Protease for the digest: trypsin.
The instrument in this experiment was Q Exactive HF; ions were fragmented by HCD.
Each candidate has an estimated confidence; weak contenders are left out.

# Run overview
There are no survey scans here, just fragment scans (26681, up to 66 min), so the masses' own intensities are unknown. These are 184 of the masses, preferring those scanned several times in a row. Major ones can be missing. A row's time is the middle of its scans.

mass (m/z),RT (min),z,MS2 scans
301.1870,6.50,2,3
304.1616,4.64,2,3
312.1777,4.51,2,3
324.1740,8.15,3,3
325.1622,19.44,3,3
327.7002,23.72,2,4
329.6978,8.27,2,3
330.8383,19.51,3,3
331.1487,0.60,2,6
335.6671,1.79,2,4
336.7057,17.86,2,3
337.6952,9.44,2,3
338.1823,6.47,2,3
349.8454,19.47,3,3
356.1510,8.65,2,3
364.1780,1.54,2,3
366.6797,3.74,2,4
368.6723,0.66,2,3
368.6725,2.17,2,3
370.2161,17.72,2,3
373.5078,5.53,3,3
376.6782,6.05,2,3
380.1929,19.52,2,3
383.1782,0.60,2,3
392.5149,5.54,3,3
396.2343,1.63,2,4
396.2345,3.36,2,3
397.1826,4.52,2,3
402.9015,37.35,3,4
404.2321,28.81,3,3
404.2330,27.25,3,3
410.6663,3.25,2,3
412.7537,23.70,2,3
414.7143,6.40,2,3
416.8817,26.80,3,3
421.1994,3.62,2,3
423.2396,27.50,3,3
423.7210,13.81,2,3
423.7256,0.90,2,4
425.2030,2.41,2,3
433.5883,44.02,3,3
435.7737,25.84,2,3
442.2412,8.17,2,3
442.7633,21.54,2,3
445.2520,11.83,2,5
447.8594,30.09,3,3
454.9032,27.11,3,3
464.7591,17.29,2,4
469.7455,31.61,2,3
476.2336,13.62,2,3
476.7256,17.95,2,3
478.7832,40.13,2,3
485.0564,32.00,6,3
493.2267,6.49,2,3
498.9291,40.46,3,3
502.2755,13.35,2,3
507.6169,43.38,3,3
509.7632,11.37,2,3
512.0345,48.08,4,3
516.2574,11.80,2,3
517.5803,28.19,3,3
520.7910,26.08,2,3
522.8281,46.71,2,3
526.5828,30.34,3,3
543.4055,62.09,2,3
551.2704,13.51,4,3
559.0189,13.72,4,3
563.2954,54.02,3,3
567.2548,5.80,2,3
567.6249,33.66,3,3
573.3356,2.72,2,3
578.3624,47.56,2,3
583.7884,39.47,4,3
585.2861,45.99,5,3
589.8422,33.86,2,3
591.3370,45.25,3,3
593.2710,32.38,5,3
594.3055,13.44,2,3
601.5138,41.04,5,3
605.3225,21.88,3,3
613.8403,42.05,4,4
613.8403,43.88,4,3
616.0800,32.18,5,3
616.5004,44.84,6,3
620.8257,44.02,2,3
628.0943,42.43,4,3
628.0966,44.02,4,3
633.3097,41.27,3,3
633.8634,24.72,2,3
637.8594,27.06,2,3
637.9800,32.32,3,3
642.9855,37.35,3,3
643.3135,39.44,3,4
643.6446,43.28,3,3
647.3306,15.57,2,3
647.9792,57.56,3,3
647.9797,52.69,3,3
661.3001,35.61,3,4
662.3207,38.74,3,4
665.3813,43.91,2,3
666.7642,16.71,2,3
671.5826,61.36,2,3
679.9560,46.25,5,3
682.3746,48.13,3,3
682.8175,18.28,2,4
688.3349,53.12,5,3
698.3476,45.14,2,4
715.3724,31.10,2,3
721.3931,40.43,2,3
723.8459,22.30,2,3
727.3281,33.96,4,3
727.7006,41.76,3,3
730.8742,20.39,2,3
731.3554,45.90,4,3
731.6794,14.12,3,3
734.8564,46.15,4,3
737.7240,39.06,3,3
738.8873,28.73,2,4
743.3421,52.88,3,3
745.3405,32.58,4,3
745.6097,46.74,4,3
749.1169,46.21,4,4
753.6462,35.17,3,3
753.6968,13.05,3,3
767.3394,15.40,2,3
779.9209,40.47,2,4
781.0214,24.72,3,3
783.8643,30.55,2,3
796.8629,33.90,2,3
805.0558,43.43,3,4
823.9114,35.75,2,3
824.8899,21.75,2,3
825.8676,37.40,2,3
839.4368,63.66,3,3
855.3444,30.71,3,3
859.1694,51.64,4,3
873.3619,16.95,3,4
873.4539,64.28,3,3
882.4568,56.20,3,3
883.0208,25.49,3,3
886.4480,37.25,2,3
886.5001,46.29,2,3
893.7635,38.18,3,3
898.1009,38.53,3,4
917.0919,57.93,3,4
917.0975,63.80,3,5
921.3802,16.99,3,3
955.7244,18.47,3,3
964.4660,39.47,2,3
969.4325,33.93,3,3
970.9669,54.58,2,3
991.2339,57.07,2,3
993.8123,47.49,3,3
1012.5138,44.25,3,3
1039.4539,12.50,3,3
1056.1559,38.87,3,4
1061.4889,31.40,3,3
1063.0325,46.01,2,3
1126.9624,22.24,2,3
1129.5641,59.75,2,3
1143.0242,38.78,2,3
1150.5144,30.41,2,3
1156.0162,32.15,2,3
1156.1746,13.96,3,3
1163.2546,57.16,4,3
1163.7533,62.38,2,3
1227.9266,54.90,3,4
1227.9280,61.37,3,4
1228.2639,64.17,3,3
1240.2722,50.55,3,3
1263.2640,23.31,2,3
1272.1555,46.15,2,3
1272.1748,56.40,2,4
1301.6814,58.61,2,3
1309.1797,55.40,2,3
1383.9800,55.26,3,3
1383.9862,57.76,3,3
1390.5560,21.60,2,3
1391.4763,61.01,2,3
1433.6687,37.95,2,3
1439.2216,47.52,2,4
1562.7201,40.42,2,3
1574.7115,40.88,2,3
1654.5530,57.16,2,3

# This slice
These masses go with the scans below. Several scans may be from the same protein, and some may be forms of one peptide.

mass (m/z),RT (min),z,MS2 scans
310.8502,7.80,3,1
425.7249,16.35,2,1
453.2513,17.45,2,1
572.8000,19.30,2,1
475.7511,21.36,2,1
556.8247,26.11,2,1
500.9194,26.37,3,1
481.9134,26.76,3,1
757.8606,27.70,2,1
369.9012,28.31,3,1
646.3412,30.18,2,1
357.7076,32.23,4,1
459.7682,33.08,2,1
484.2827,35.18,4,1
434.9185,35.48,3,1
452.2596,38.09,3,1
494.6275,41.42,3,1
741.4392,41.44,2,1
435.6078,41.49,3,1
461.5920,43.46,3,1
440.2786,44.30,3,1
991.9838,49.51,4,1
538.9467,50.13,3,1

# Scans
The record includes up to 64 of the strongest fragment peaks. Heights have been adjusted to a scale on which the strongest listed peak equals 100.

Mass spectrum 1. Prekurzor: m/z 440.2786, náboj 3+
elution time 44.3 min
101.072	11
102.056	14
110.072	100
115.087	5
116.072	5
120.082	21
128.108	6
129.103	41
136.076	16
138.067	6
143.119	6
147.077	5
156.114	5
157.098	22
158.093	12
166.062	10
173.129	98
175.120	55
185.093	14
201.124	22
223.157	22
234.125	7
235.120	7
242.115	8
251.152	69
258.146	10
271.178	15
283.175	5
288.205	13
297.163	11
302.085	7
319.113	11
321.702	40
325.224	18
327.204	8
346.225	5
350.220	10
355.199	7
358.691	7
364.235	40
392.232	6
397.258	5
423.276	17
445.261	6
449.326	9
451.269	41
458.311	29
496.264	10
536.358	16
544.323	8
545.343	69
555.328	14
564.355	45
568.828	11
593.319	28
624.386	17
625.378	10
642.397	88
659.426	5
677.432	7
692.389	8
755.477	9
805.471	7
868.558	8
Assignment: no confident match

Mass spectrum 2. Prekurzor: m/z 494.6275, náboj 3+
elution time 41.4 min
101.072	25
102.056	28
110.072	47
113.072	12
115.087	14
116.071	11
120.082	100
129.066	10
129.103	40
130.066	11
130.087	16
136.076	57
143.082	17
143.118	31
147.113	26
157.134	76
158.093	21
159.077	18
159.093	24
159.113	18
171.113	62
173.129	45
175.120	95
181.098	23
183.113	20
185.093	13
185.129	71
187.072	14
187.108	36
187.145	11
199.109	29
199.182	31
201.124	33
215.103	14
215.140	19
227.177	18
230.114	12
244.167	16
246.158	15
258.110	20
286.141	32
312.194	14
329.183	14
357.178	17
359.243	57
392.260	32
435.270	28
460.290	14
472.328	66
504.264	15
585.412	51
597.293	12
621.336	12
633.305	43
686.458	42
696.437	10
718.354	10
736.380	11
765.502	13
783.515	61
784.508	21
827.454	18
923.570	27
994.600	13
Assignment: LAADVAGTPTIILAR (confidence 0.99)
Annotation:
101.072	25 none
102.056	28 none
110.072	47 none
113.072	12 none
115.087	14 none
116.071	11 none
120.082	100 none
129.066	10 none
129.103	40 none
130.066	11 none
130.087	16 none
136.076	57 none
143.082	17 none
143.118	31 none
147.113	26 none
157.134	76 a2
158.093	21 y1-NH3
159.077	18 none
159.093	24 none
159.113	18 none
171.113	62 none
173.129	45 none
175.120	95 y1
181.098	23 none
183.113	20 none
185.093	13 none
185.129	71 b2
187.072	14 none
187.108	36 none
187.145	11 none
199.109	29 none
199.182	31 none
201.124	33 none
215.103	14 none
215.140	19 none
227.177	18 none
230.114	12 internal-AGT
244.167	16 none
246.158	15 y2
258.110	20 internal-AAD
286.141	32 internal-ADV
312.194	14 internal-PTI
329.183	14 internal-VAGT
357.178	17 internal-AADV
359.243	57 y3
392.260	32 y7++
435.270	28 none
460.290	14 none
472.328	66 y4
504.264	15 none
585.412	51 y5
597.293	12 none
621.336	12 none
633.305	43 none
686.458	42 y6
696.437	10 none
718.354	10 none
736.380	11 none
765.502	13 y7-H2O
783.515	61 y7
784.508	21 none
827.454	18 none
923.570	27 y9-H2O
994.600	13 none

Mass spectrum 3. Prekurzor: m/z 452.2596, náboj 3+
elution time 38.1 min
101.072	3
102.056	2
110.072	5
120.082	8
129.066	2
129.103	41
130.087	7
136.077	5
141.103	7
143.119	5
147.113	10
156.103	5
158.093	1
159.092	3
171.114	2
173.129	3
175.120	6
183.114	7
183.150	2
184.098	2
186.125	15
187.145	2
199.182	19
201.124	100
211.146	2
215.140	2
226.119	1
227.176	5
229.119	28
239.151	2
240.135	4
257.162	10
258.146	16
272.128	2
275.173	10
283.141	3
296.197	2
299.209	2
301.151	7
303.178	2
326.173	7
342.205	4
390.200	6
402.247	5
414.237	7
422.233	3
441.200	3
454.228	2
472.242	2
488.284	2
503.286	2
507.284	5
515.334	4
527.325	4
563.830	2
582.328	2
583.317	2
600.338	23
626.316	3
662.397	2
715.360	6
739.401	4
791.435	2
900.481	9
Assignment: DLLLGKDPLDQK (confidence 0.99)
Annotation:
101.072	3 imm(Q)
102.056	2 none
110.072	5 none
120.082	8 none
129.066	2 none
129.103	41 y1-H2O
130.087	7 y1-NH3
136.077	5 none
141.103	7 none
143.119	5 internal-LG-CO
147.113	10 y1
156.103	5 none
158.093	1 none
159.092	3 none
171.114	2 internal-LG
173.129	3 none
175.120	6 none
183.114	7 none
183.150	2 internal-PL-CO
184.098	2 none
186.125	15 internal-GK
187.145	2 none
199.182	19 internal-LL-CO
201.124	100 a2
211.146	2 internal-PL
215.140	2 none
226.119	1 none
227.176	5 internal-LL
229.119	28 b2
239.151	2 none
240.135	4 none
257.162	10 y2-H2O
258.146	16 y2-NH3
272.128	2 none
275.173	10 y2
283.141	3 none
296.197	2 none
299.209	2 internal-LGK
301.151	7 internal-GKD
303.178	2 none
326.173	7 internal-DPL
342.205	4 b3
390.200	6 y3
402.247	5 none
414.237	7 internal-LGKD
422.233	3 y7++
441.200	3 internal-DPLD
454.228	2 internal-PLDQ
472.242	2 none
488.284	2 none
503.286	2 y4
507.284	5 y9++
515.334	4 none
527.325	4 none
563.830	2 y10++
582.328	2 y5-H2O
583.317	2 none
600.338	23 y5
626.316	3 none
662.397	2 none
715.360	6 y6
739.401	4 none
791.435	2 none
900.481	9 y8

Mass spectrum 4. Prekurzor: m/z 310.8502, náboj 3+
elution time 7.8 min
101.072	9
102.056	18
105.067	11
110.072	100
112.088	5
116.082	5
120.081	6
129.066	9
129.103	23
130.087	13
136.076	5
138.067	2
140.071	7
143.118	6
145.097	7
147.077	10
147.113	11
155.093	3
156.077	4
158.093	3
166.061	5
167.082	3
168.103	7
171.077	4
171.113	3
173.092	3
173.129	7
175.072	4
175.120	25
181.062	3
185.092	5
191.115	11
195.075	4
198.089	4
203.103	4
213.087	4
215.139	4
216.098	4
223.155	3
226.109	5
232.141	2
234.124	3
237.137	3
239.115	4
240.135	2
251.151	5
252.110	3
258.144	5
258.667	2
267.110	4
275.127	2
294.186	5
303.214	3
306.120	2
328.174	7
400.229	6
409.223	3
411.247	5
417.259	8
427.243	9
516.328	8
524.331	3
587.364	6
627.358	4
Assignment: IETAVNKR (confidence 0.99)
Annotation:
101.072	9 none
102.056	18 imm(E)
105.067	11 none
110.072	100 none
112.088	5 imm(R-NH3)
116.082	5 none
120.081	6 none
129.066	9 none
129.103	23 none
130.087	13 none
136.076	5 none
138.067	2 none
140.071	7 none
143.118	6 none
145.097	7 none
147.077	10 none
147.113	11 none
155.093	3 none
156.077	4 none
158.093	3 y1-NH3
166.061	5 none
167.082	3 none
168.103	7 none
171.077	4 none
171.113	3 none
173.092	3 none
173.129	7 none
175.072	4 none
175.120	25 y1
181.062	3 none
185.092	5 none
191.115	11 none
195.075	4 none
198.089	4 none
203.103	4 none
213.087	4 none
215.139	4 a2
216.098	4 none
223.155	3 none
226.109	5 none
232.141	2 none
234.124	3 none
237.137	3 none
239.115	4 none
240.135	2 none
251.151	5 none
252.110	3 none
258.144	5 none
258.667	2 y4++
267.110	4 none
275.127	2 none
294.186	5 y5++
303.214	3 y2
306.120	2 none
328.174	7 none
400.229	6 y3-NH3
409.223	3 none
411.247	5 none
417.259	8 y3
427.243	9 none
516.328	8 y4
524.331	3 none
587.364	6 y5
627.358	4 none

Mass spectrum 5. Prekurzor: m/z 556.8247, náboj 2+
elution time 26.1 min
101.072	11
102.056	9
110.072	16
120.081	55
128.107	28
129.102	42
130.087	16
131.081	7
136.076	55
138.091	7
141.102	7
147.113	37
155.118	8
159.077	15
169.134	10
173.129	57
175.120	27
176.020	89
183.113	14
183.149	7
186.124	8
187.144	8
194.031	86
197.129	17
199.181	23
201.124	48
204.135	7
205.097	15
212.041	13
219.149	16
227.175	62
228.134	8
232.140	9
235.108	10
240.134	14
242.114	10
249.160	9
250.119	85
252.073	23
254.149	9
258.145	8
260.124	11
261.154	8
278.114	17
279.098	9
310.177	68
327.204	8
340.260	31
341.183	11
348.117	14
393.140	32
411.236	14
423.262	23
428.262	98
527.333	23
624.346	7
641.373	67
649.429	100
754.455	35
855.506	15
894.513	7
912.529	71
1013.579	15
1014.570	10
Assignment: VTGTLNVPVGR (confidence 0.99)
Annotation:
101.072	11 none
102.056	9 none
110.072	16 none
120.081	55 none
128.107	28 none
129.102	42 none
130.087	16 none
131.081	7 none
136.076	55 none
138.091	7 none
141.102	7 none
147.113	37 none
155.118	8 none
159.077	15 none
169.134	10 none
173.129	57 a2
175.120	27 y1
176.020	89 none
183.113	14 b2-H2O
183.149	7 none
186.124	8 none
187.144	8 none
194.031	86 none
197.129	17 none
199.181	23 none
201.124	48 b2
204.135	7 none
205.097	15 none
212.041	13 none
219.149	16 none
227.175	62 none
228.134	8 none
232.140	9 y2
235.108	10 none
240.134	14 b3-H2O
242.114	10 internal-TGT-H2O
249.160	9 none
250.119	85 none
252.073	23 none
254.149	9 internal-PVG
258.145	8 b3
260.124	11 internal-TGT
261.154	8 none
278.114	17 none
279.098	9 none
310.177	68 none
327.204	8 internal-LNV
340.260	31 none
341.183	11 b4-H2O
348.117	14 none
393.140	32 none
411.236	14 y4-NH3
423.262	23 none
428.262	98 y4
527.333	23 y5
624.346	7 y6-NH3
641.373	67 y6
649.429	100 none
754.455	35 y7
855.506	15 y8
894.513	7 y9-H2O
912.529	71 y9
1013.579	15 y10
1014.570	10 none

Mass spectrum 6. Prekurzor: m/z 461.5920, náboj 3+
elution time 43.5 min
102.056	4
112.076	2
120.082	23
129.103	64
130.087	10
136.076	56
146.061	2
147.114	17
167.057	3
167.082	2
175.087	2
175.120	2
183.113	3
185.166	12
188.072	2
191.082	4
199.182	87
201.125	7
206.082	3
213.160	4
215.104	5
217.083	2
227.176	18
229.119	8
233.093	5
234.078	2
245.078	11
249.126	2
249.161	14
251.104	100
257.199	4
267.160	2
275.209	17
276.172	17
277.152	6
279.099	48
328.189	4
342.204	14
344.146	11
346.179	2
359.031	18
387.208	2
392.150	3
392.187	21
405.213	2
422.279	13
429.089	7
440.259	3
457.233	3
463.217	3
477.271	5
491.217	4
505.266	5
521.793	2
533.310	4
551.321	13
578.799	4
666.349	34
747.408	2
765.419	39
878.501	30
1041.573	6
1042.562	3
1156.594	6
Assignment: LIDYLVDEFKK (confidence 0.99)
Annotation:
102.056	4 imm(E)
112.076	2 none
120.082	23 imm(F)
129.103	64 y1-H2O
130.087	10 y1-NH3
136.076	56 imm(Y)
146.061	2 none
147.114	17 y1
167.057	3 none
167.082	2 none
175.087	2 none
175.120	2 none
183.113	3 none
185.166	12 internal-LV-CO
188.072	2 none
191.082	4 none
199.182	87 a2
201.125	7 internal-ID-CO
206.082	3 none
213.160	4 internal-LV
215.104	5 internal-VD
217.083	2 internal-DE-CO
227.176	18 b2
229.119	8 internal-ID
233.093	5 none
234.078	2 none
245.078	11 internal-DE
249.126	2 none
249.161	14 none
251.104	100 internal-DY-CO
257.199	4 y2-H2O
267.160	2 y4-H2O++
275.209	17 y2
276.172	17 internal-FK
277.152	6 none
279.099	48 internal-DY
328.189	4 internal-LVD
342.204	14 b3
344.146	11 internal-VDE
346.179	2 none
359.031	18 none
387.208	2 internal-EFK-H2O
392.150	3 internal-DEF
392.187	21 internal-IDY
405.213	2 internal-EFK
422.279	13 y3
429.089	7 none
440.259	3 none
457.233	3 internal-LVDE
463.217	3 none
477.271	5 a4
491.217	4 internal-VDEF
505.266	5 b4
521.793	2 none
533.310	4 y4-H2O
551.321	13 y4
578.799	4 y9++
666.349	34 y5
747.408	2 y6-H2O
765.419	39 y6
878.501	30 y7
1041.573	6 y8
1042.562	3 none
1156.594	6 y9

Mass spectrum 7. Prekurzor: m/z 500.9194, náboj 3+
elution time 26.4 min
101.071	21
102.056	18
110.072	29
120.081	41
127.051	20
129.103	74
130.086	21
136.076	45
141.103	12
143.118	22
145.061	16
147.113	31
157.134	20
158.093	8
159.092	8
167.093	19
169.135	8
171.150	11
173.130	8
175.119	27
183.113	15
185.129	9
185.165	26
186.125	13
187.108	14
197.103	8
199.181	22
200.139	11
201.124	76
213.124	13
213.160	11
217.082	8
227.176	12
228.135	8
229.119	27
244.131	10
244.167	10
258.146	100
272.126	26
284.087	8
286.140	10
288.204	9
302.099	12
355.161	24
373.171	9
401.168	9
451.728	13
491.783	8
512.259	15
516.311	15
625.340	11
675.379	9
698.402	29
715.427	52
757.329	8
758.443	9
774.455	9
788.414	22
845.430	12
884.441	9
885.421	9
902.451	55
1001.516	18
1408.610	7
Assignment: VEGDVVGGYLH[+57.0215]GNK (confidence 0.75)
Annotation:
101.071	21 none
102.056	18 imm(E)
110.072	29 imm(H)
120.081	41 none
127.051	20 none
129.103	74 y1-H2O
130.086	21 y1-NH3
136.076	45 imm(Y)
141.103	12 none
143.118	22 none
145.061	16 none
147.113	31 y1
157.134	20 none
158.093	8 none
159.092	8 none
167.093	19 none
169.135	8 none
171.150	11 none
173.130	8 none
175.119	27 none
183.113	15 none
185.129	9 none
185.165	26 none
186.125	13 none
187.108	14 none
197.103	8 none
199.181	22 none
200.139	11 none
201.124	76 a2
213.124	13 none
213.160	11 none
217.082	8 none
227.176	12 none
228.135	8 none
229.119	27 b2
244.131	10 y2-NH3
244.167	10 none
258.146	100 a3
272.126	26 internal-GDV
284.087	8 internal-EGD-H2O
286.140	10 b3
288.204	9 none
302.099	12 internal-EGD
355.161	24 none
373.171	9 a4
401.168	9 b4
451.728	13 y8++
491.783	8 none
512.259	15 y4
516.311	15 none
625.340	11 y5
675.379	9 none
698.402	29 none
715.427	52 none
757.329	8 none
758.443	9 none
774.455	9 none
788.414	22 y6
845.430	12 y7
884.441	9 none
885.421	9 y8-NH3
902.451	55 y8
1001.516	18 y9
1408.610	7 none

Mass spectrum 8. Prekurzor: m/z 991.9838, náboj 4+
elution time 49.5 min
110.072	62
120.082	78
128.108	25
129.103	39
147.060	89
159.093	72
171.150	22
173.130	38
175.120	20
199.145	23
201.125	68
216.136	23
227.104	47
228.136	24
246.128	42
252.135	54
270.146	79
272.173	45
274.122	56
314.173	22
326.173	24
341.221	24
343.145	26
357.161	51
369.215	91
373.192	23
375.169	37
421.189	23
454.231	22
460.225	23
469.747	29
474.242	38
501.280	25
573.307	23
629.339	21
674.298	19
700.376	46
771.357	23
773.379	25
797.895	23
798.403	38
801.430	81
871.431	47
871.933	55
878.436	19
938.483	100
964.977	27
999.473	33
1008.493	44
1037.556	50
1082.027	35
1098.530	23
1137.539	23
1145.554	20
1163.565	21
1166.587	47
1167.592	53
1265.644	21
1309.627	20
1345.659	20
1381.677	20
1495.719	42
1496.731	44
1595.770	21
Assignment: unknown

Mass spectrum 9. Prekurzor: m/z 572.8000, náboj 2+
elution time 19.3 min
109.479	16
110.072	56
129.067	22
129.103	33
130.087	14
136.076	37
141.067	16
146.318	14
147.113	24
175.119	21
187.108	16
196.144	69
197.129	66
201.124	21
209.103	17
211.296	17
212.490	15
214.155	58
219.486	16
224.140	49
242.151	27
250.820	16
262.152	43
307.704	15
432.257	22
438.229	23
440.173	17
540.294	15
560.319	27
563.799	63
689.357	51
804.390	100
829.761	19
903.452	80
Assignment: QLVDEQAVSR (confidence 0.99)
Annotation:
109.479	16 none
110.072	56 none
129.067	22 none
129.103	33 none
130.087	14 none
136.076	37 none
141.067	16 none
146.318	14 none
147.113	24 none
175.119	21 y1
187.108	16 internal-VS
196.144	69 none
197.129	66 none
201.124	21 none
209.103	17 none
211.296	17 none
212.490	15 none
214.155	58 a2
219.486	16 none
224.140	49 b2-H2O
242.151	27 b2
250.820	16 none
262.152	43 y2
307.704	15 none
432.257	22 y4
438.229	23 b4-H2O
440.173	17 none
540.294	15 none
560.319	27 y5
563.799	63 prec-H2O++
689.357	51 y6
804.390	100 y7
829.761	19 none
903.452	80 y8

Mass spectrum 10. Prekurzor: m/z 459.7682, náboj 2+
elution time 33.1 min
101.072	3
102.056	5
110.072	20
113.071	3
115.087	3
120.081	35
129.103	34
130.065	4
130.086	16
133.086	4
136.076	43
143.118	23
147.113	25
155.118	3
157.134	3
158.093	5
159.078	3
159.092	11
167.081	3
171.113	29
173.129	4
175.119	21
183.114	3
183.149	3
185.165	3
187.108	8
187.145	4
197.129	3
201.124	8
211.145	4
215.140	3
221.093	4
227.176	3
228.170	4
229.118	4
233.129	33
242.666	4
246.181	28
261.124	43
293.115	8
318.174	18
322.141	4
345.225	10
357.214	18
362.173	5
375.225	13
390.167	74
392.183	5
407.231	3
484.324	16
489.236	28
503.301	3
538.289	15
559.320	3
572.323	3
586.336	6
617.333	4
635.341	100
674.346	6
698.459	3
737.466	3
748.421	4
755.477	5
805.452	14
Assignment: LGIPYEVK (confidence 0.99)
Annotation:
101.072	3 none
102.056	5 imm(E)
110.072	20 none
113.071	3 none
115.087	3 none
120.081	35 none
129.103	34 y1-H2O
130.065	4 none
130.086	16 y1-NH3
133.086	4 none
136.076	43 imm(Y)
143.118	23 a2
147.113	25 y1
155.118	3 none
157.134	3 none
158.093	5 none
159.078	3 none
159.092	11 none
167.081	3 none
171.113	29 b2
173.129	4 none
175.119	21 none
183.114	3 none
183.149	3 internal-IP-CO
185.165	3 none
187.108	8 none
187.145	4 none
197.129	3 none
201.124	8 internal-EV-CO
211.145	4 internal-IP
215.140	3 none
221.093	4 none
227.176	3 none
228.170	4 y2-H2O
229.118	4 internal-EV
233.129	33 internal-PY-CO
242.666	4 none
246.181	28 y2
261.124	43 internal-PY
293.115	8 internal-YE
318.174	18 y5++
322.141	4 none
345.225	10 none
357.214	18 y3-H2O
362.173	5 none
375.225	13 y3
390.167	74 internal-PYE
392.183	5 internal-YEV
407.231	3 none
484.324	16 none
489.236	28 internal-PYEV
503.301	3 none
538.289	15 y4
559.320	3 none
572.323	3 none
586.336	6 none
617.333	4 y5-H2O
635.341	100 y5
674.346	6 none
698.459	3 none
737.466	3 none
748.421	4 y6
755.477	5 none
805.452	14 y7

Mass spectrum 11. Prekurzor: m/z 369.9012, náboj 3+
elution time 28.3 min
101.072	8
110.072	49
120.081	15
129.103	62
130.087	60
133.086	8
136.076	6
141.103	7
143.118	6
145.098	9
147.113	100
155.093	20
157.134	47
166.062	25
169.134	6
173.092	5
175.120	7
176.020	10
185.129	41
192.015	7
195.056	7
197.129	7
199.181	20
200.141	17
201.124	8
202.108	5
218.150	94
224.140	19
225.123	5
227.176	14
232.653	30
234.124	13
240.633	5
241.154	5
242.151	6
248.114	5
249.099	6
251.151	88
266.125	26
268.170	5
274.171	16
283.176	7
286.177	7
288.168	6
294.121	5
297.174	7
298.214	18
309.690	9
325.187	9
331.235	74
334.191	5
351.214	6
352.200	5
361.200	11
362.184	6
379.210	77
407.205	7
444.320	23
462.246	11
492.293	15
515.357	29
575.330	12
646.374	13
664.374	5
Assignment: IHQLTAILAK (confidence 0.99)
Annotation:
101.072	8 imm(Q)
110.072	49 imm(H)
120.081	15 none
129.103	62 y1-H2O
130.087	60 y1-NH3
133.086	8 none
136.076	6 none
141.103	7 none
143.118	6 none
145.098	9 internal-TA-CO
147.113	100 y1
155.093	20 none
157.134	47 internal-AI-CO
166.062	25 none
169.134	6 none
173.092	5 internal-TA
175.120	7 none
176.020	10 none
185.129	41 internal-AI
192.015	7 none
195.056	7 none
197.129	7 none
199.181	20 internal-IL-CO
200.141	17 y2-H2O
201.124	8 y2-NH3
202.108	5 none
218.150	94 y2
224.140	19 none
225.123	5 none
227.176	14 internal-IL
232.653	30 none
234.124	13 none
240.633	5 none
241.154	5 none
242.151	6 internal-QL
248.114	5 none
249.099	6 none
251.151	88 b2
266.125	26 internal-HQ
268.170	5 none
274.171	16 none
283.176	7 none
286.177	7 internal-LTA
288.168	6 b5-H2O++
294.121	5 none
297.174	7 b5++
298.214	18 internal-AIL
309.690	9 none
325.187	9 none
331.235	74 y3
334.191	5 none
351.214	6 a3
352.200	5 none
361.200	11 b3-H2O
362.184	6 b3-NH3
379.210	77 b3
407.205	7 none
444.320	23 y4
462.246	11 none
492.293	15 b4
515.357	29 y5
575.330	12 b5-H2O
646.374	13 b6-H2O
664.374	5 b6

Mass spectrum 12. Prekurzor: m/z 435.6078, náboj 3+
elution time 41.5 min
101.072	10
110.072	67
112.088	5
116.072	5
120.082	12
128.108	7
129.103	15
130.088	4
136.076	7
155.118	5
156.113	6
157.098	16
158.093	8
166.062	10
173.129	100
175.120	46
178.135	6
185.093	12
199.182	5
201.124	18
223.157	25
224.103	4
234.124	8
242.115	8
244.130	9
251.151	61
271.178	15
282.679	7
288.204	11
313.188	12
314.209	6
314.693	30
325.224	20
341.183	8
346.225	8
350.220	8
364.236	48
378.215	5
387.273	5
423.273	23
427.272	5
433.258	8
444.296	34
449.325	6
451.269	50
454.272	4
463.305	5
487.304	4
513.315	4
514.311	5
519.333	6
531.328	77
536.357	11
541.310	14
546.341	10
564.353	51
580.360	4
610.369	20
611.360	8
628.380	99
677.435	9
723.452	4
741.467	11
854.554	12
Assignment: TVLHLIPSGVLR (confidence 0.99)
Annotation:
101.072	10 none
110.072	67 imm(H)
112.088	5 imm(R-NH3)
116.072	5 none
120.082	12 none
128.108	7 none
129.103	15 internal-GV-CO
130.088	4 none
136.076	7 none
155.118	5 none
156.113	6 none
157.098	16 internal-GV
158.093	8 y1-NH3
166.062	10 none
173.129	100 a2
175.120	46 y1
178.135	6 none
185.093	12 internal-PS
199.182	5 none
201.124	18 b2
223.157	25 internal-LH-CO
224.103	4 internal-PSG-H2O
234.124	8 none
242.115	8 internal-PSG
244.130	9 internal-SGV
251.151	61 internal-LH
271.178	15 y2-NH3
282.679	7 b5++
288.204	11 y2
313.188	12 none
314.209	6 b3
314.693	30 y6++
325.224	20 none
341.183	8 internal-PSGV
346.225	8 none
350.220	8 internal-VLH
364.236	48 internal-LHL
378.215	5 none
387.273	5 y3
423.273	23 a4
427.272	5 y4-NH3
433.258	8 b4-H2O
444.296	34 y4
449.325	6 none
451.269	50 b4
454.272	4 none
463.305	5 internal-VLHL
487.304	4 y9-H2O++
513.315	4 y5-H2O
514.311	5 none
519.333	6 none
531.328	77 y5
536.357	11 a5
541.310	14 none
546.341	10 b5-H2O
564.353	51 b5
580.360	4 none
610.369	20 y6-H2O
611.360	8 none
628.380	99 y6
677.435	9 b6
723.452	4 y7-H2O
741.467	11 y7
854.554	12 y8

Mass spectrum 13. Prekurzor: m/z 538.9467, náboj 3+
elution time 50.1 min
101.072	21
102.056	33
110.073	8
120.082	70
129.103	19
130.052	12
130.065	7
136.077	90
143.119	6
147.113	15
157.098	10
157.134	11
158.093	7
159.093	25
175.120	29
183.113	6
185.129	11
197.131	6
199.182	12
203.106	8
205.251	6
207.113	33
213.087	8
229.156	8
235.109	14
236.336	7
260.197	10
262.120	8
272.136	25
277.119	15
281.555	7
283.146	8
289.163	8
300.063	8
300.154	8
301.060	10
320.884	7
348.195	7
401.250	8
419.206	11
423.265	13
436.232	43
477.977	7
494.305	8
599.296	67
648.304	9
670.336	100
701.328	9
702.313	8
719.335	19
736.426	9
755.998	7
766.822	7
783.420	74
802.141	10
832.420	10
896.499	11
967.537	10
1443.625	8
Assignment: VGSFEQALIAYFNR (confidence 0.99)
Annotation:
101.072	21 imm(Q)
102.056	33 imm(E)
110.073	8 none
120.082	70 imm(F)
129.103	19 a2
130.052	12 none
130.065	7 none
136.077	90 imm(Y)
143.119	6 none
147.113	15 none
157.098	10 b2
157.134	11 internal-AL-CO
158.093	7 y1-NH3
159.093	25 none
175.120	29 y1
183.113	6 none
185.129	11 internal-AL
197.131	6 none
199.182	12 none
203.106	8 none
205.251	6 none
207.113	33 internal-SF-CO
213.087	8 none
229.156	8 none
235.109	14 internal-SF
236.336	7 none
260.197	10 none
262.120	8 internal-FN
272.136	25 y2-NH3
277.119	15 internal-FE
281.555	7 none
283.146	8 none
289.163	8 y2
300.063	8 none
300.154	8 y4++
301.060	10 none
320.884	7 none
348.195	7 internal-IAY
401.250	8 none
419.206	11 y3-NH3
423.265	13 none
436.232	43 y3
477.977	7 none
494.305	8 none
599.296	67 y4
648.304	9 b6
670.336	100 y5
701.328	9 b7-H2O
702.313	8 b7-NH3
719.335	19 b7
736.426	9 none
755.998	7 none
766.822	7 none
783.420	74 y6
802.141	10 none
832.420	10 b8
896.499	11 y7
967.537	10 y8
1443.625	8 none

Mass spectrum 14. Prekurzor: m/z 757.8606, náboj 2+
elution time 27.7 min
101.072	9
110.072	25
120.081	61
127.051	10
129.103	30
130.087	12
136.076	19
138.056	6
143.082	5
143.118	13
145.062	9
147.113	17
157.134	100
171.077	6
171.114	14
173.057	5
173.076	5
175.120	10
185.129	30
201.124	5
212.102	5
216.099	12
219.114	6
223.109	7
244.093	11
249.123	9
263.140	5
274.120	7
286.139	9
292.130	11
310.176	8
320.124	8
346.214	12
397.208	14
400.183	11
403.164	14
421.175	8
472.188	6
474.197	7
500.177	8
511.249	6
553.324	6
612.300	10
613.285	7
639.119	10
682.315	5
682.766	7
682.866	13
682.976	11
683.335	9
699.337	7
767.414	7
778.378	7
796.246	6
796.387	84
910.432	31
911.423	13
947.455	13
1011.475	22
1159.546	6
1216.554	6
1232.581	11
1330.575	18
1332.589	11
Assignment: ALN[+0.9840]GFTNPSTNSYK (confidence 0.85)
Annotation:
101.072	9 none
110.072	25 none
120.081	61 imm(F)
127.051	10 none
129.103	30 y1-H2O
130.087	12 y1-NH3
136.076	19 imm(Y)
138.056	6 none
143.082	5 none
143.118	13 none
145.062	9 internal-N[+0.9840]G-CO
147.113	17 y1
157.134	100 a2
171.077	6 none
171.114	14 none
173.057	5 internal-N[+0.9840]G
173.076	5 none
175.120	10 none
185.129	30 b2
201.124	5 none
212.102	5 internal-NP
216.099	12 internal-TN
219.114	6 none
223.109	7 none
244.093	11 none
249.123	9 internal-FT
263.140	5 none
274.120	7 none
286.139	9 internal-LN[+0.9840]G
292.130	11 none
310.176	8 y2
320.124	8 internal-N[+0.9840]GF
346.214	12 none
397.208	14 y3
400.183	11 internal-TNPS
403.164	14 none
421.175	8 internal-N[+0.9840]GFT
472.188	6 none
474.197	7 none
500.177	8 none
511.249	6 y4
553.324	6 none
612.300	10 y5
613.285	7 none
639.119	10 none
682.315	5 y6-NH3
682.766	7 none
682.866	13 none
682.976	11 none
683.335	9 none
699.337	7 y6
767.414	7 none
778.378	7 y7-H2O
796.246	6 none
796.387	84 y7
910.432	31 y8
911.423	13 none
947.455	13 none
1011.475	22 y9
1159.546	6 none
1216.554	6 none
1232.581	11 none
1330.575	18 y12
1332.589	11 none

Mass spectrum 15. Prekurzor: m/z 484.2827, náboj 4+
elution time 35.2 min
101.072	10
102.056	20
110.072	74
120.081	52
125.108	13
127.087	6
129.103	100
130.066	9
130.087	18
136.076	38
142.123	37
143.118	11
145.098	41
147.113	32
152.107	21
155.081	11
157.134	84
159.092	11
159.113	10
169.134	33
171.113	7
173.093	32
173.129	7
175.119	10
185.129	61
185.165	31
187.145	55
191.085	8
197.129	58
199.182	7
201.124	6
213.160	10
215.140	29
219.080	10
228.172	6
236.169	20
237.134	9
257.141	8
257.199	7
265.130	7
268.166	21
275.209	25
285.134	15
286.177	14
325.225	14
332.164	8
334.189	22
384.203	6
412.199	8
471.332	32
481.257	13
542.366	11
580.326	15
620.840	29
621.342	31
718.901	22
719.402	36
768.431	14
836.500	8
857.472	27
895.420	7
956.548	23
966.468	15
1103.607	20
Assignment: unidentified

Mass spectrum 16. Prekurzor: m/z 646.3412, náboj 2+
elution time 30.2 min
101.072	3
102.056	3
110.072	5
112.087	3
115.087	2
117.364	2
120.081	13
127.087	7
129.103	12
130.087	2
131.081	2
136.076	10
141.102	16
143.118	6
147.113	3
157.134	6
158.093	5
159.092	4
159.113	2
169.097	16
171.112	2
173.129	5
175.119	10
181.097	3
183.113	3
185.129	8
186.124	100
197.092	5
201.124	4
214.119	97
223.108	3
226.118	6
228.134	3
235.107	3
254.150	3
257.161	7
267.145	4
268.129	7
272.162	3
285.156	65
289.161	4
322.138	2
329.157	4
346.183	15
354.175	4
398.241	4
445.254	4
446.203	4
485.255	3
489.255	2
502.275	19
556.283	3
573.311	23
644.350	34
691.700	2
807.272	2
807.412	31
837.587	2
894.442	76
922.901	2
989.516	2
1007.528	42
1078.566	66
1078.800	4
Assignment: NVALSYAAGVGGGR (confidence 0.99)
Annotation:
101.072	3 none
102.056	3 none
110.072	5 none
112.087	3 imm(R-NH3)
115.087	2 none
117.364	2 none
120.081	13 none
127.087	7 none
129.103	12 none
130.087	2 none
131.081	2 none
136.076	10 imm(Y)
141.102	16 none
143.118	6 internal-VA-CO
147.113	3 none
157.134	6 internal-AL-CO
158.093	5 y1-NH3
159.092	4 none
159.113	2 none
169.097	16 none
171.112	2 internal-VA
173.129	5 internal-LS-CO
175.119	10 y1
181.097	3 none
183.113	3 internal-LS-H2O
185.129	8 internal-AL
186.124	100 a2
197.092	5 b2-NH3
201.124	4 internal-LS
214.119	97 b2
223.108	3 none
226.118	6 none
228.134	3 internal-AGV
235.107	3 internal-YA
254.150	3 internal-ALS-H2O
257.161	7 a3
267.145	4 b3-H2O
268.129	7 b3-NH3
272.162	3 internal-ALS
285.156	65 b3
289.161	4 y3
322.138	2 internal-SYA
329.157	4 y4-NH3
346.183	15 y4
354.175	4 none
398.241	4 b4
445.254	4 y5
446.203	4 none
485.255	3 none
489.255	2 none
502.275	19 y6
556.283	3 y7-NH3
573.311	23 y7
644.350	34 y8
691.700	2 none
807.272	2 none
807.412	31 y9
837.587	2 none
894.442	76 y10
922.901	2 none
989.516	2 y11-H2O
1007.528	42 y11
1078.566	66 y12
1078.800	4 none

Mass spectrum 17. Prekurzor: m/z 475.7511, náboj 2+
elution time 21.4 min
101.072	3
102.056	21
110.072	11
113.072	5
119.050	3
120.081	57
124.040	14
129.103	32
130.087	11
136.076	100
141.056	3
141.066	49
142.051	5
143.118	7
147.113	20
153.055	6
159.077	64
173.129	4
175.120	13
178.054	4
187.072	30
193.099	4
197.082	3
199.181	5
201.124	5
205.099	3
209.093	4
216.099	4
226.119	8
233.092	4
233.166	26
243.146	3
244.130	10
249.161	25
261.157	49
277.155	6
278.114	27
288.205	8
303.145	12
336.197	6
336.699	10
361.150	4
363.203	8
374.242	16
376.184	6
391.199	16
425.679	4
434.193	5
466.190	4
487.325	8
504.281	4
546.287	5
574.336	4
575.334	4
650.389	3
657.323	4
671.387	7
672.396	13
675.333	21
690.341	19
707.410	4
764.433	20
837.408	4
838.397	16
Assignment: GEGGYLINK (confidence 0.99)
Annotation:
101.072	3 none
102.056	21 imm(E)
110.072	11 none
113.072	5 none
119.050	3 none
120.081	57 none
124.040	14 none
129.103	32 y1-H2O
130.087	11 y1-NH3
136.076	100 imm(Y)
141.056	3 none
141.066	49 none
142.051	5 none
143.118	7 none
147.113	20 y1
153.055	6 none
159.077	64 a2
173.129	4 none
175.120	13 none
178.054	4 none
187.072	30 b2
193.099	4 none
197.082	3 none
199.181	5 none
201.124	5 none
205.099	3 none
209.093	4 none
216.099	4 a3
226.119	8 none
233.092	4 none
233.166	26 none
243.146	3 y2-H2O
244.130	10 y2-NH3
249.161	25 internal-YL-CO
261.157	49 y2
277.155	6 internal-YL
278.114	27 internal-GGY
288.205	8 none
303.145	12 none
336.197	6 none
336.699	10 none
361.150	4 none
363.203	8 none
374.242	16 y3
376.184	6 none
391.199	16 internal-GGYL
425.679	4 none
434.193	5 none
466.190	4 none
487.325	8 y4
504.281	4 internal-YLIN
546.287	5 none
574.336	4 none
575.334	4 none
650.389	3 y5
657.323	4 none
671.387	7 none
672.396	13 none
675.333	21 none
690.341	19 b7
707.410	4 y6
764.433	20 y7
837.408	4 none
838.397	16 none

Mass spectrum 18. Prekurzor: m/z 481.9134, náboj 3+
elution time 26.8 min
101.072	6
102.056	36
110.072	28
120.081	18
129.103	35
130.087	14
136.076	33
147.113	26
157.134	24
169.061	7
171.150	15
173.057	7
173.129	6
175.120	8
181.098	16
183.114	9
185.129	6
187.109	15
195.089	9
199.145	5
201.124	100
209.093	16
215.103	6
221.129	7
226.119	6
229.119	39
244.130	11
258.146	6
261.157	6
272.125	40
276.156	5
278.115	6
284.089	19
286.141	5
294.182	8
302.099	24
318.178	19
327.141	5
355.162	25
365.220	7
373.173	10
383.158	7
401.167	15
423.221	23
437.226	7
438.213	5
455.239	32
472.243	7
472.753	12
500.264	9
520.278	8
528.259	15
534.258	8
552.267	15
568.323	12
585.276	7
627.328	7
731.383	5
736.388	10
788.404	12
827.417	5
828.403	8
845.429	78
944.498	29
Assignment: VEGDVVGGYLHGNK (confidence 0.99)
Annotation:
101.072	6 none
102.056	36 imm(E)
110.072	28 imm(H)
120.081	18 none
129.103	35 y1-H2O
130.087	14 y1-NH3
136.076	33 imm(Y)
147.113	26 y1
157.134	24 none
169.061	7 none
171.150	15 internal-VV-CO
173.057	7 internal-GD
173.129	6 none
175.120	8 none
181.098	16 none
183.114	9 none
185.129	6 none
187.109	15 internal-DV-CO
195.089	9 internal-HG
199.145	5 internal-VV
201.124	100 a2
209.093	16 none
215.103	6 internal-DV
221.129	7 none
226.119	6 none
229.119	39 b2
244.130	11 y2-NH3
258.146	6 a3
261.157	6 y2
272.125	40 internal-GDV
276.156	5 none
278.115	6 internal-GGY
284.089	19 internal-EGD-H2O
286.141	5 b3
294.182	8 none
302.099	24 internal-EGD
318.178	19 y3
327.141	5 none
355.162	25 none
365.220	7 none
373.173	10 a4
383.158	7 b4-H2O
401.167	15 b4
423.221	23 y8++
437.226	7 y4-H2O
438.213	5 y4-NH3
455.239	32 y4
472.243	7 none
472.753	12 y9++
500.264	9 none
520.278	8 none
528.259	15 none
534.258	8 none
552.267	15 none
568.323	12 y5
585.276	7 none
627.328	7 none
731.383	5 y6
736.388	10 none
788.404	12 y7
827.417	5 none
828.403	8 y8-NH3
845.429	78 y8
944.498	29 y9

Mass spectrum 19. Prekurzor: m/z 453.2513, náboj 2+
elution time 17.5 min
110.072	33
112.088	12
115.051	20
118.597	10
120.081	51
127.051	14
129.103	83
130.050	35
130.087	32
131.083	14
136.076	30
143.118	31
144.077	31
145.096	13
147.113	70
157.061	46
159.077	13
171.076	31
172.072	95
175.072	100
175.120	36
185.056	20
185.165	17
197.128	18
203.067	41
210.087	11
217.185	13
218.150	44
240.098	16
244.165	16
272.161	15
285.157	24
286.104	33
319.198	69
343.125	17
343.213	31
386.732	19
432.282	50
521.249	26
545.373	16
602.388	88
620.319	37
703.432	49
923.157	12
Assignment: DSTGIITAK (confidence 0.99)
Annotation:
110.072	33 none
112.088	12 none
115.051	20 none
118.597	10 none
120.081	51 none
127.051	14 none
129.103	83 y1-H2O
130.050	35 none
130.087	32 y1-NH3
131.083	14 internal-TG-CO
136.076	30 none
143.118	31 none
144.077	31 none
145.096	13 none
147.113	70 y1
157.061	46 none
159.077	13 internal-TG
171.076	31 none
172.072	95 none
175.072	100 a2
175.120	36 none
185.056	20 b2-H2O
185.165	17 none
197.128	18 none
203.067	41 b2
210.087	11 none
217.185	13 none
218.150	44 y2
240.098	16 none
244.165	16 none
272.161	15 internal-TGI
285.157	24 none
286.104	33 b3-H2O
319.198	69 y3
343.125	17 b4-H2O
343.213	31 y7-H2O++
386.732	19 y8-H2O++
432.282	50 y4
521.249	26 none
545.373	16 y5
602.388	88 y6
620.319	37 none
703.432	49 y7
923.157	12 none

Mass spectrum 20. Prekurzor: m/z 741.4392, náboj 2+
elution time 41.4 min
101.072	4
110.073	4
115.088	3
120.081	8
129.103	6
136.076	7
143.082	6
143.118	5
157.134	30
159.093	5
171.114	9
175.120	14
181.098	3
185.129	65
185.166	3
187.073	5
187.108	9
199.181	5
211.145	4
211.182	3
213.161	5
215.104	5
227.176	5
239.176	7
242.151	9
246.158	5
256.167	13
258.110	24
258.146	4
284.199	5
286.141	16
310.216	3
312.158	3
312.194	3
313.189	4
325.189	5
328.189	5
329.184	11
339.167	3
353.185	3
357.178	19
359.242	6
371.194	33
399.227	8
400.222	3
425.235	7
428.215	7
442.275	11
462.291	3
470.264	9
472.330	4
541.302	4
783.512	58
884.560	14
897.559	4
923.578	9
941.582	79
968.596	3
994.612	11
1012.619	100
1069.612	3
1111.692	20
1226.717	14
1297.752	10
Same neutral mass as scan 2, at another charge and at about the same time. Shared peaks include that scan's b2, y1, y2, y3, y4 and y7.
Assignment: LAADVAGTPTIILAR (confidence 0.99)
Annotation:
101.072	4 none
110.073	4 none
115.088	3 internal-AA-CO
120.081	8 none
129.103	6 none
136.076	7 none
143.082	6 internal-AA
143.118	5 internal-VA-CO
157.134	30 a2
159.093	5 none
171.114	9 internal-VA
175.120	14 y1
181.098	3 none
185.129	65 b2
185.166	3 none
187.073	5 internal-AD
187.108	9 internal-DV-CO
199.181	5 internal-II-CO
211.145	4 none
211.182	3 none
213.161	5 none
215.104	5 internal-DV
227.176	5 internal-II
239.176	7 none
242.151	9 none
246.158	5 y2
256.167	13 b3
258.110	24 internal-AAD
258.146	4 none
284.199	5 none
286.141	16 internal-ADV
310.216	3 none
312.158	3 none
312.194	3 internal-PTI
313.189	4 none
325.189	5 none
328.189	5 none
329.184	11 internal-VAGT
339.167	3 none
353.185	3 b4-H2O
357.178	19 internal-AADV
359.242	6 y3
371.194	33 b4
399.227	8 none
400.222	3 none
425.235	7 none
428.215	7 none
442.275	11 none
462.291	3 y9-H2O++
470.264	9 b5
472.330	4 y4
541.302	4 b6
783.512	58 y7
884.560	14 y8
897.559	4 none
923.578	9 y9-H2O
941.582	79 y9
968.596	3 none
994.612	11 y10-H2O
1012.619	100 y10
1069.612	3 none
1111.692	20 y11
1226.717	14 y12
1297.752	10 y13

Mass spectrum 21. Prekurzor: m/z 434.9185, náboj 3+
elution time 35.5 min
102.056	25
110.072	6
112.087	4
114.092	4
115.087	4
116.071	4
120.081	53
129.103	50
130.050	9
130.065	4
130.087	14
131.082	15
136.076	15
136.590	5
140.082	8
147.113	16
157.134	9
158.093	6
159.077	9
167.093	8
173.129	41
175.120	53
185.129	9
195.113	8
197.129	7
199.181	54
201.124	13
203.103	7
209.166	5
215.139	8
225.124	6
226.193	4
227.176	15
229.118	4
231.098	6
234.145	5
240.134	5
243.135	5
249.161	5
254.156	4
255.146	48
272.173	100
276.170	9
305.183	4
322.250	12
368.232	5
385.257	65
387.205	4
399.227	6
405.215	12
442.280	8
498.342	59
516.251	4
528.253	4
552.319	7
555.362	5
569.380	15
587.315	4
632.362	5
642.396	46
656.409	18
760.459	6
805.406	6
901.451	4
Assignment: FKELESALLPR (confidence 0.99)
Annotation:
102.056	25 imm(E)
110.072	6 none
112.087	4 imm(R-NH3)
114.092	4 none
115.087	4 none
116.071	4 none
120.081	53 imm(F)
129.103	50 none
130.050	9 none
130.065	4 none
130.087	14 none
131.082	15 internal-SA-CO
136.076	15 none
136.590	5 y2++
140.082	8 none
147.113	16 none
157.134	9 internal-AL-CO
158.093	6 y1-NH3
159.077	9 internal-SA
167.093	8 none
173.129	41 none
175.120	53 y1
185.129	9 internal-AL
195.113	8 none
197.129	7 none
199.181	54 internal-LL-CO
201.124	13 none
203.103	7 none
209.166	5 none
215.139	8 internal-EL-CO
225.124	6 internal-EL-H2O
226.193	4 none
227.176	15 internal-LL
229.118	4 none
231.098	6 none
234.145	5 none
240.134	5 none
243.135	5 internal-EL
249.161	5 none
254.156	4 none
255.146	48 y2-NH3
272.173	100 y2
276.170	9 b2
305.183	4 none
322.250	12 none
368.232	5 y3-NH3
385.257	65 y3
387.205	4 b3-H2O
399.227	6 none
405.215	12 b3
442.280	8 none
498.342	59 y4
516.251	4 none
528.253	4 none
552.319	7 none
555.362	5 none
569.380	15 y5
587.315	4 none
632.362	5 none
642.396	46 none
656.409	18 y6
760.459	6 none
805.406	6 b7
901.451	4 none

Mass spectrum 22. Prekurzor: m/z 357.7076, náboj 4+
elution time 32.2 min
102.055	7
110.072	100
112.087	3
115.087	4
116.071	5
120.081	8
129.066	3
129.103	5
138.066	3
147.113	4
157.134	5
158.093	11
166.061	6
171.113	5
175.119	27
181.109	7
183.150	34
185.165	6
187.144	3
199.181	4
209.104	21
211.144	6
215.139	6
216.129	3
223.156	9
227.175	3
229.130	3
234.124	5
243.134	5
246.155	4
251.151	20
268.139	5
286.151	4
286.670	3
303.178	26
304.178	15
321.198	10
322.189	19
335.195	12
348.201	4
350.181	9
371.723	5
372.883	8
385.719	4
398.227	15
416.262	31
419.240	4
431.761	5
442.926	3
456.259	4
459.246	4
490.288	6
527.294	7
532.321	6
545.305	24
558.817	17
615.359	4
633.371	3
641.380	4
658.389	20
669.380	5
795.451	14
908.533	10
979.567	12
Assignment: TPLHALHIELGAR (confidence 0.99)
Annotation:
102.055	7 imm(E)
110.072	100 imm(H)
112.087	3 imm(R-NH3)
115.087	4 none
116.071	5 none
120.081	8 none
129.066	3 internal-GA
129.103	5 none
138.066	3 none
147.113	4 none
157.134	5 none
158.093	11 y1-NH3
166.061	6 none
171.113	5 a2
175.119	27 y1
181.109	7 internal-HA-CO
183.150	34 internal-PL-CO
185.165	6 none
187.144	3 none
199.181	4 none
209.104	21 internal-HA
211.144	6 internal-PL
215.139	6 internal-IE-CO
216.129	3 none
223.156	9 internal-LH-CO
227.175	3 none
229.130	3 y2-NH3
234.124	5 none
243.134	5 internal-IE
246.155	4 y2
251.151	20 internal-LH
268.139	5 none
286.151	4 y3-NH3
286.670	3 none
303.178	26 y3
304.178	15 none
321.198	10 none
322.189	19 internal-LHA
335.195	12 none
348.201	4 internal-PLH
350.181	9 none
371.723	5 none
372.883	8 y10+++
385.719	4 b7++
398.227	15 y7++
416.262	31 y4
419.240	4 internal-PLHA
431.761	5 none
442.926	3 y12+++
456.259	4 none
459.246	4 internal-HALH
490.288	6 y9++
527.294	7 y5-H2O
532.321	6 internal-PLHAL
545.305	24 y5
558.817	17 y10++
615.359	4 y11++
633.371	3 b6
641.380	4 none
658.389	20 y6
669.380	5 internal-PLHALH
795.451	14 y7
908.533	10 y8
979.567	12 y9

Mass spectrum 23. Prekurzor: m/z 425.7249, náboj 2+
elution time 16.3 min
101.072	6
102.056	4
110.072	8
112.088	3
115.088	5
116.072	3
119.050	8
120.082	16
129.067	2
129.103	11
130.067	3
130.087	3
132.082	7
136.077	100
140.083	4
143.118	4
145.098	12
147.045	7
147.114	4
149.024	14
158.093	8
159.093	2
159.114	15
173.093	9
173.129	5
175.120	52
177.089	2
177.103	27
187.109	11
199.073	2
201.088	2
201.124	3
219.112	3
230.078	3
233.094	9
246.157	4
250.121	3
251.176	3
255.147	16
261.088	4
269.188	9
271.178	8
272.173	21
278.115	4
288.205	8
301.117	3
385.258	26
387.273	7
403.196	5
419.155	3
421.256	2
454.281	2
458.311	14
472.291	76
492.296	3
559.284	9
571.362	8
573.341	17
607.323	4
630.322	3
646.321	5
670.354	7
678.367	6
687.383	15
Assignment: YNDAVIR (confidence 0.95)
Annotation:
101.072	6 none
102.056	4 none
110.072	8 none
112.088	3 imm(R-NH3)
115.088	5 none
116.072	3 none
119.050	8 none
120.082	16 none
129.067	2 none
129.103	11 none
130.067	3 none
130.087	3 none
132.082	7 none
136.077	100 imm(Y)
140.083	4 none
143.118	4 none
145.098	12 none
147.045	7 none
147.114	4 none
149.024	14 none
158.093	8 y1-NH3
159.093	2 none
159.114	15 none
173.093	9 none
173.129	5 none
175.120	52 y1
177.089	2 none
177.103	27 none
187.109	11 none
199.073	2 none
201.088	2 none
201.124	3 none
219.112	3 none
230.078	3 none
233.094	9 none
246.157	4 none
250.121	3 a2
251.176	3 none
255.147	16 none
261.088	4 b2-NH3
269.188	9 none
271.178	8 y2-NH3
272.173	21 none
278.115	4 b2
288.205	8 y2
301.117	3 internal-NDA
385.258	26 none
387.273	7 y3
403.196	5 none
419.155	3 none
421.256	2 none
454.281	2 none
458.311	14 y4
472.291	76 none
492.296	3 none
559.284	9 none
571.362	8 none
573.341	17 y5
607.323	4 none
630.322	3 none
646.321	5 none
670.354	7 y6-NH3
678.367	6 none
687.383	15 y6

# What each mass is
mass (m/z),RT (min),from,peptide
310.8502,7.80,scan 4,IETAVNKR
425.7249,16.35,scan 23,YNDAVIR
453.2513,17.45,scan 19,DSTGIITAK
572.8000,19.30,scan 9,QLVDEQAVSR
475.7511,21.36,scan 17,GEGGYLINK
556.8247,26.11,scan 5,VTGTLNVPVGR
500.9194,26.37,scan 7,VEGDVVGGYLH[+57.0215]GNK (uncertain)
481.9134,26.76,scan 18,VEGDVVGGYLHGNK
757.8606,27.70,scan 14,ALN[+0.9840]GFTNPSTNSYK
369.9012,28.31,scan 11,IHQLTAILAK
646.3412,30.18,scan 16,NVALSYAAGVGGGR
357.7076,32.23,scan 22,TPLHALHIELGAR
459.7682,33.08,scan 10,LGIPYEVK
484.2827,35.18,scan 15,not assigned
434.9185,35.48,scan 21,FKELESALLPR
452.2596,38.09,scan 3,DLLLGKDPLDQK
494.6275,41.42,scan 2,LAADVAGTPTIILAR
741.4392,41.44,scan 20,LAADVAGTPTIILAR
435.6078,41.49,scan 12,TVLHLIPSGVLR
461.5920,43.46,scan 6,LIDYLVDEFKK
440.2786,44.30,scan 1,not assigned
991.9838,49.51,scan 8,not assigned
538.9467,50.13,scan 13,VGSFEQALIAYFNR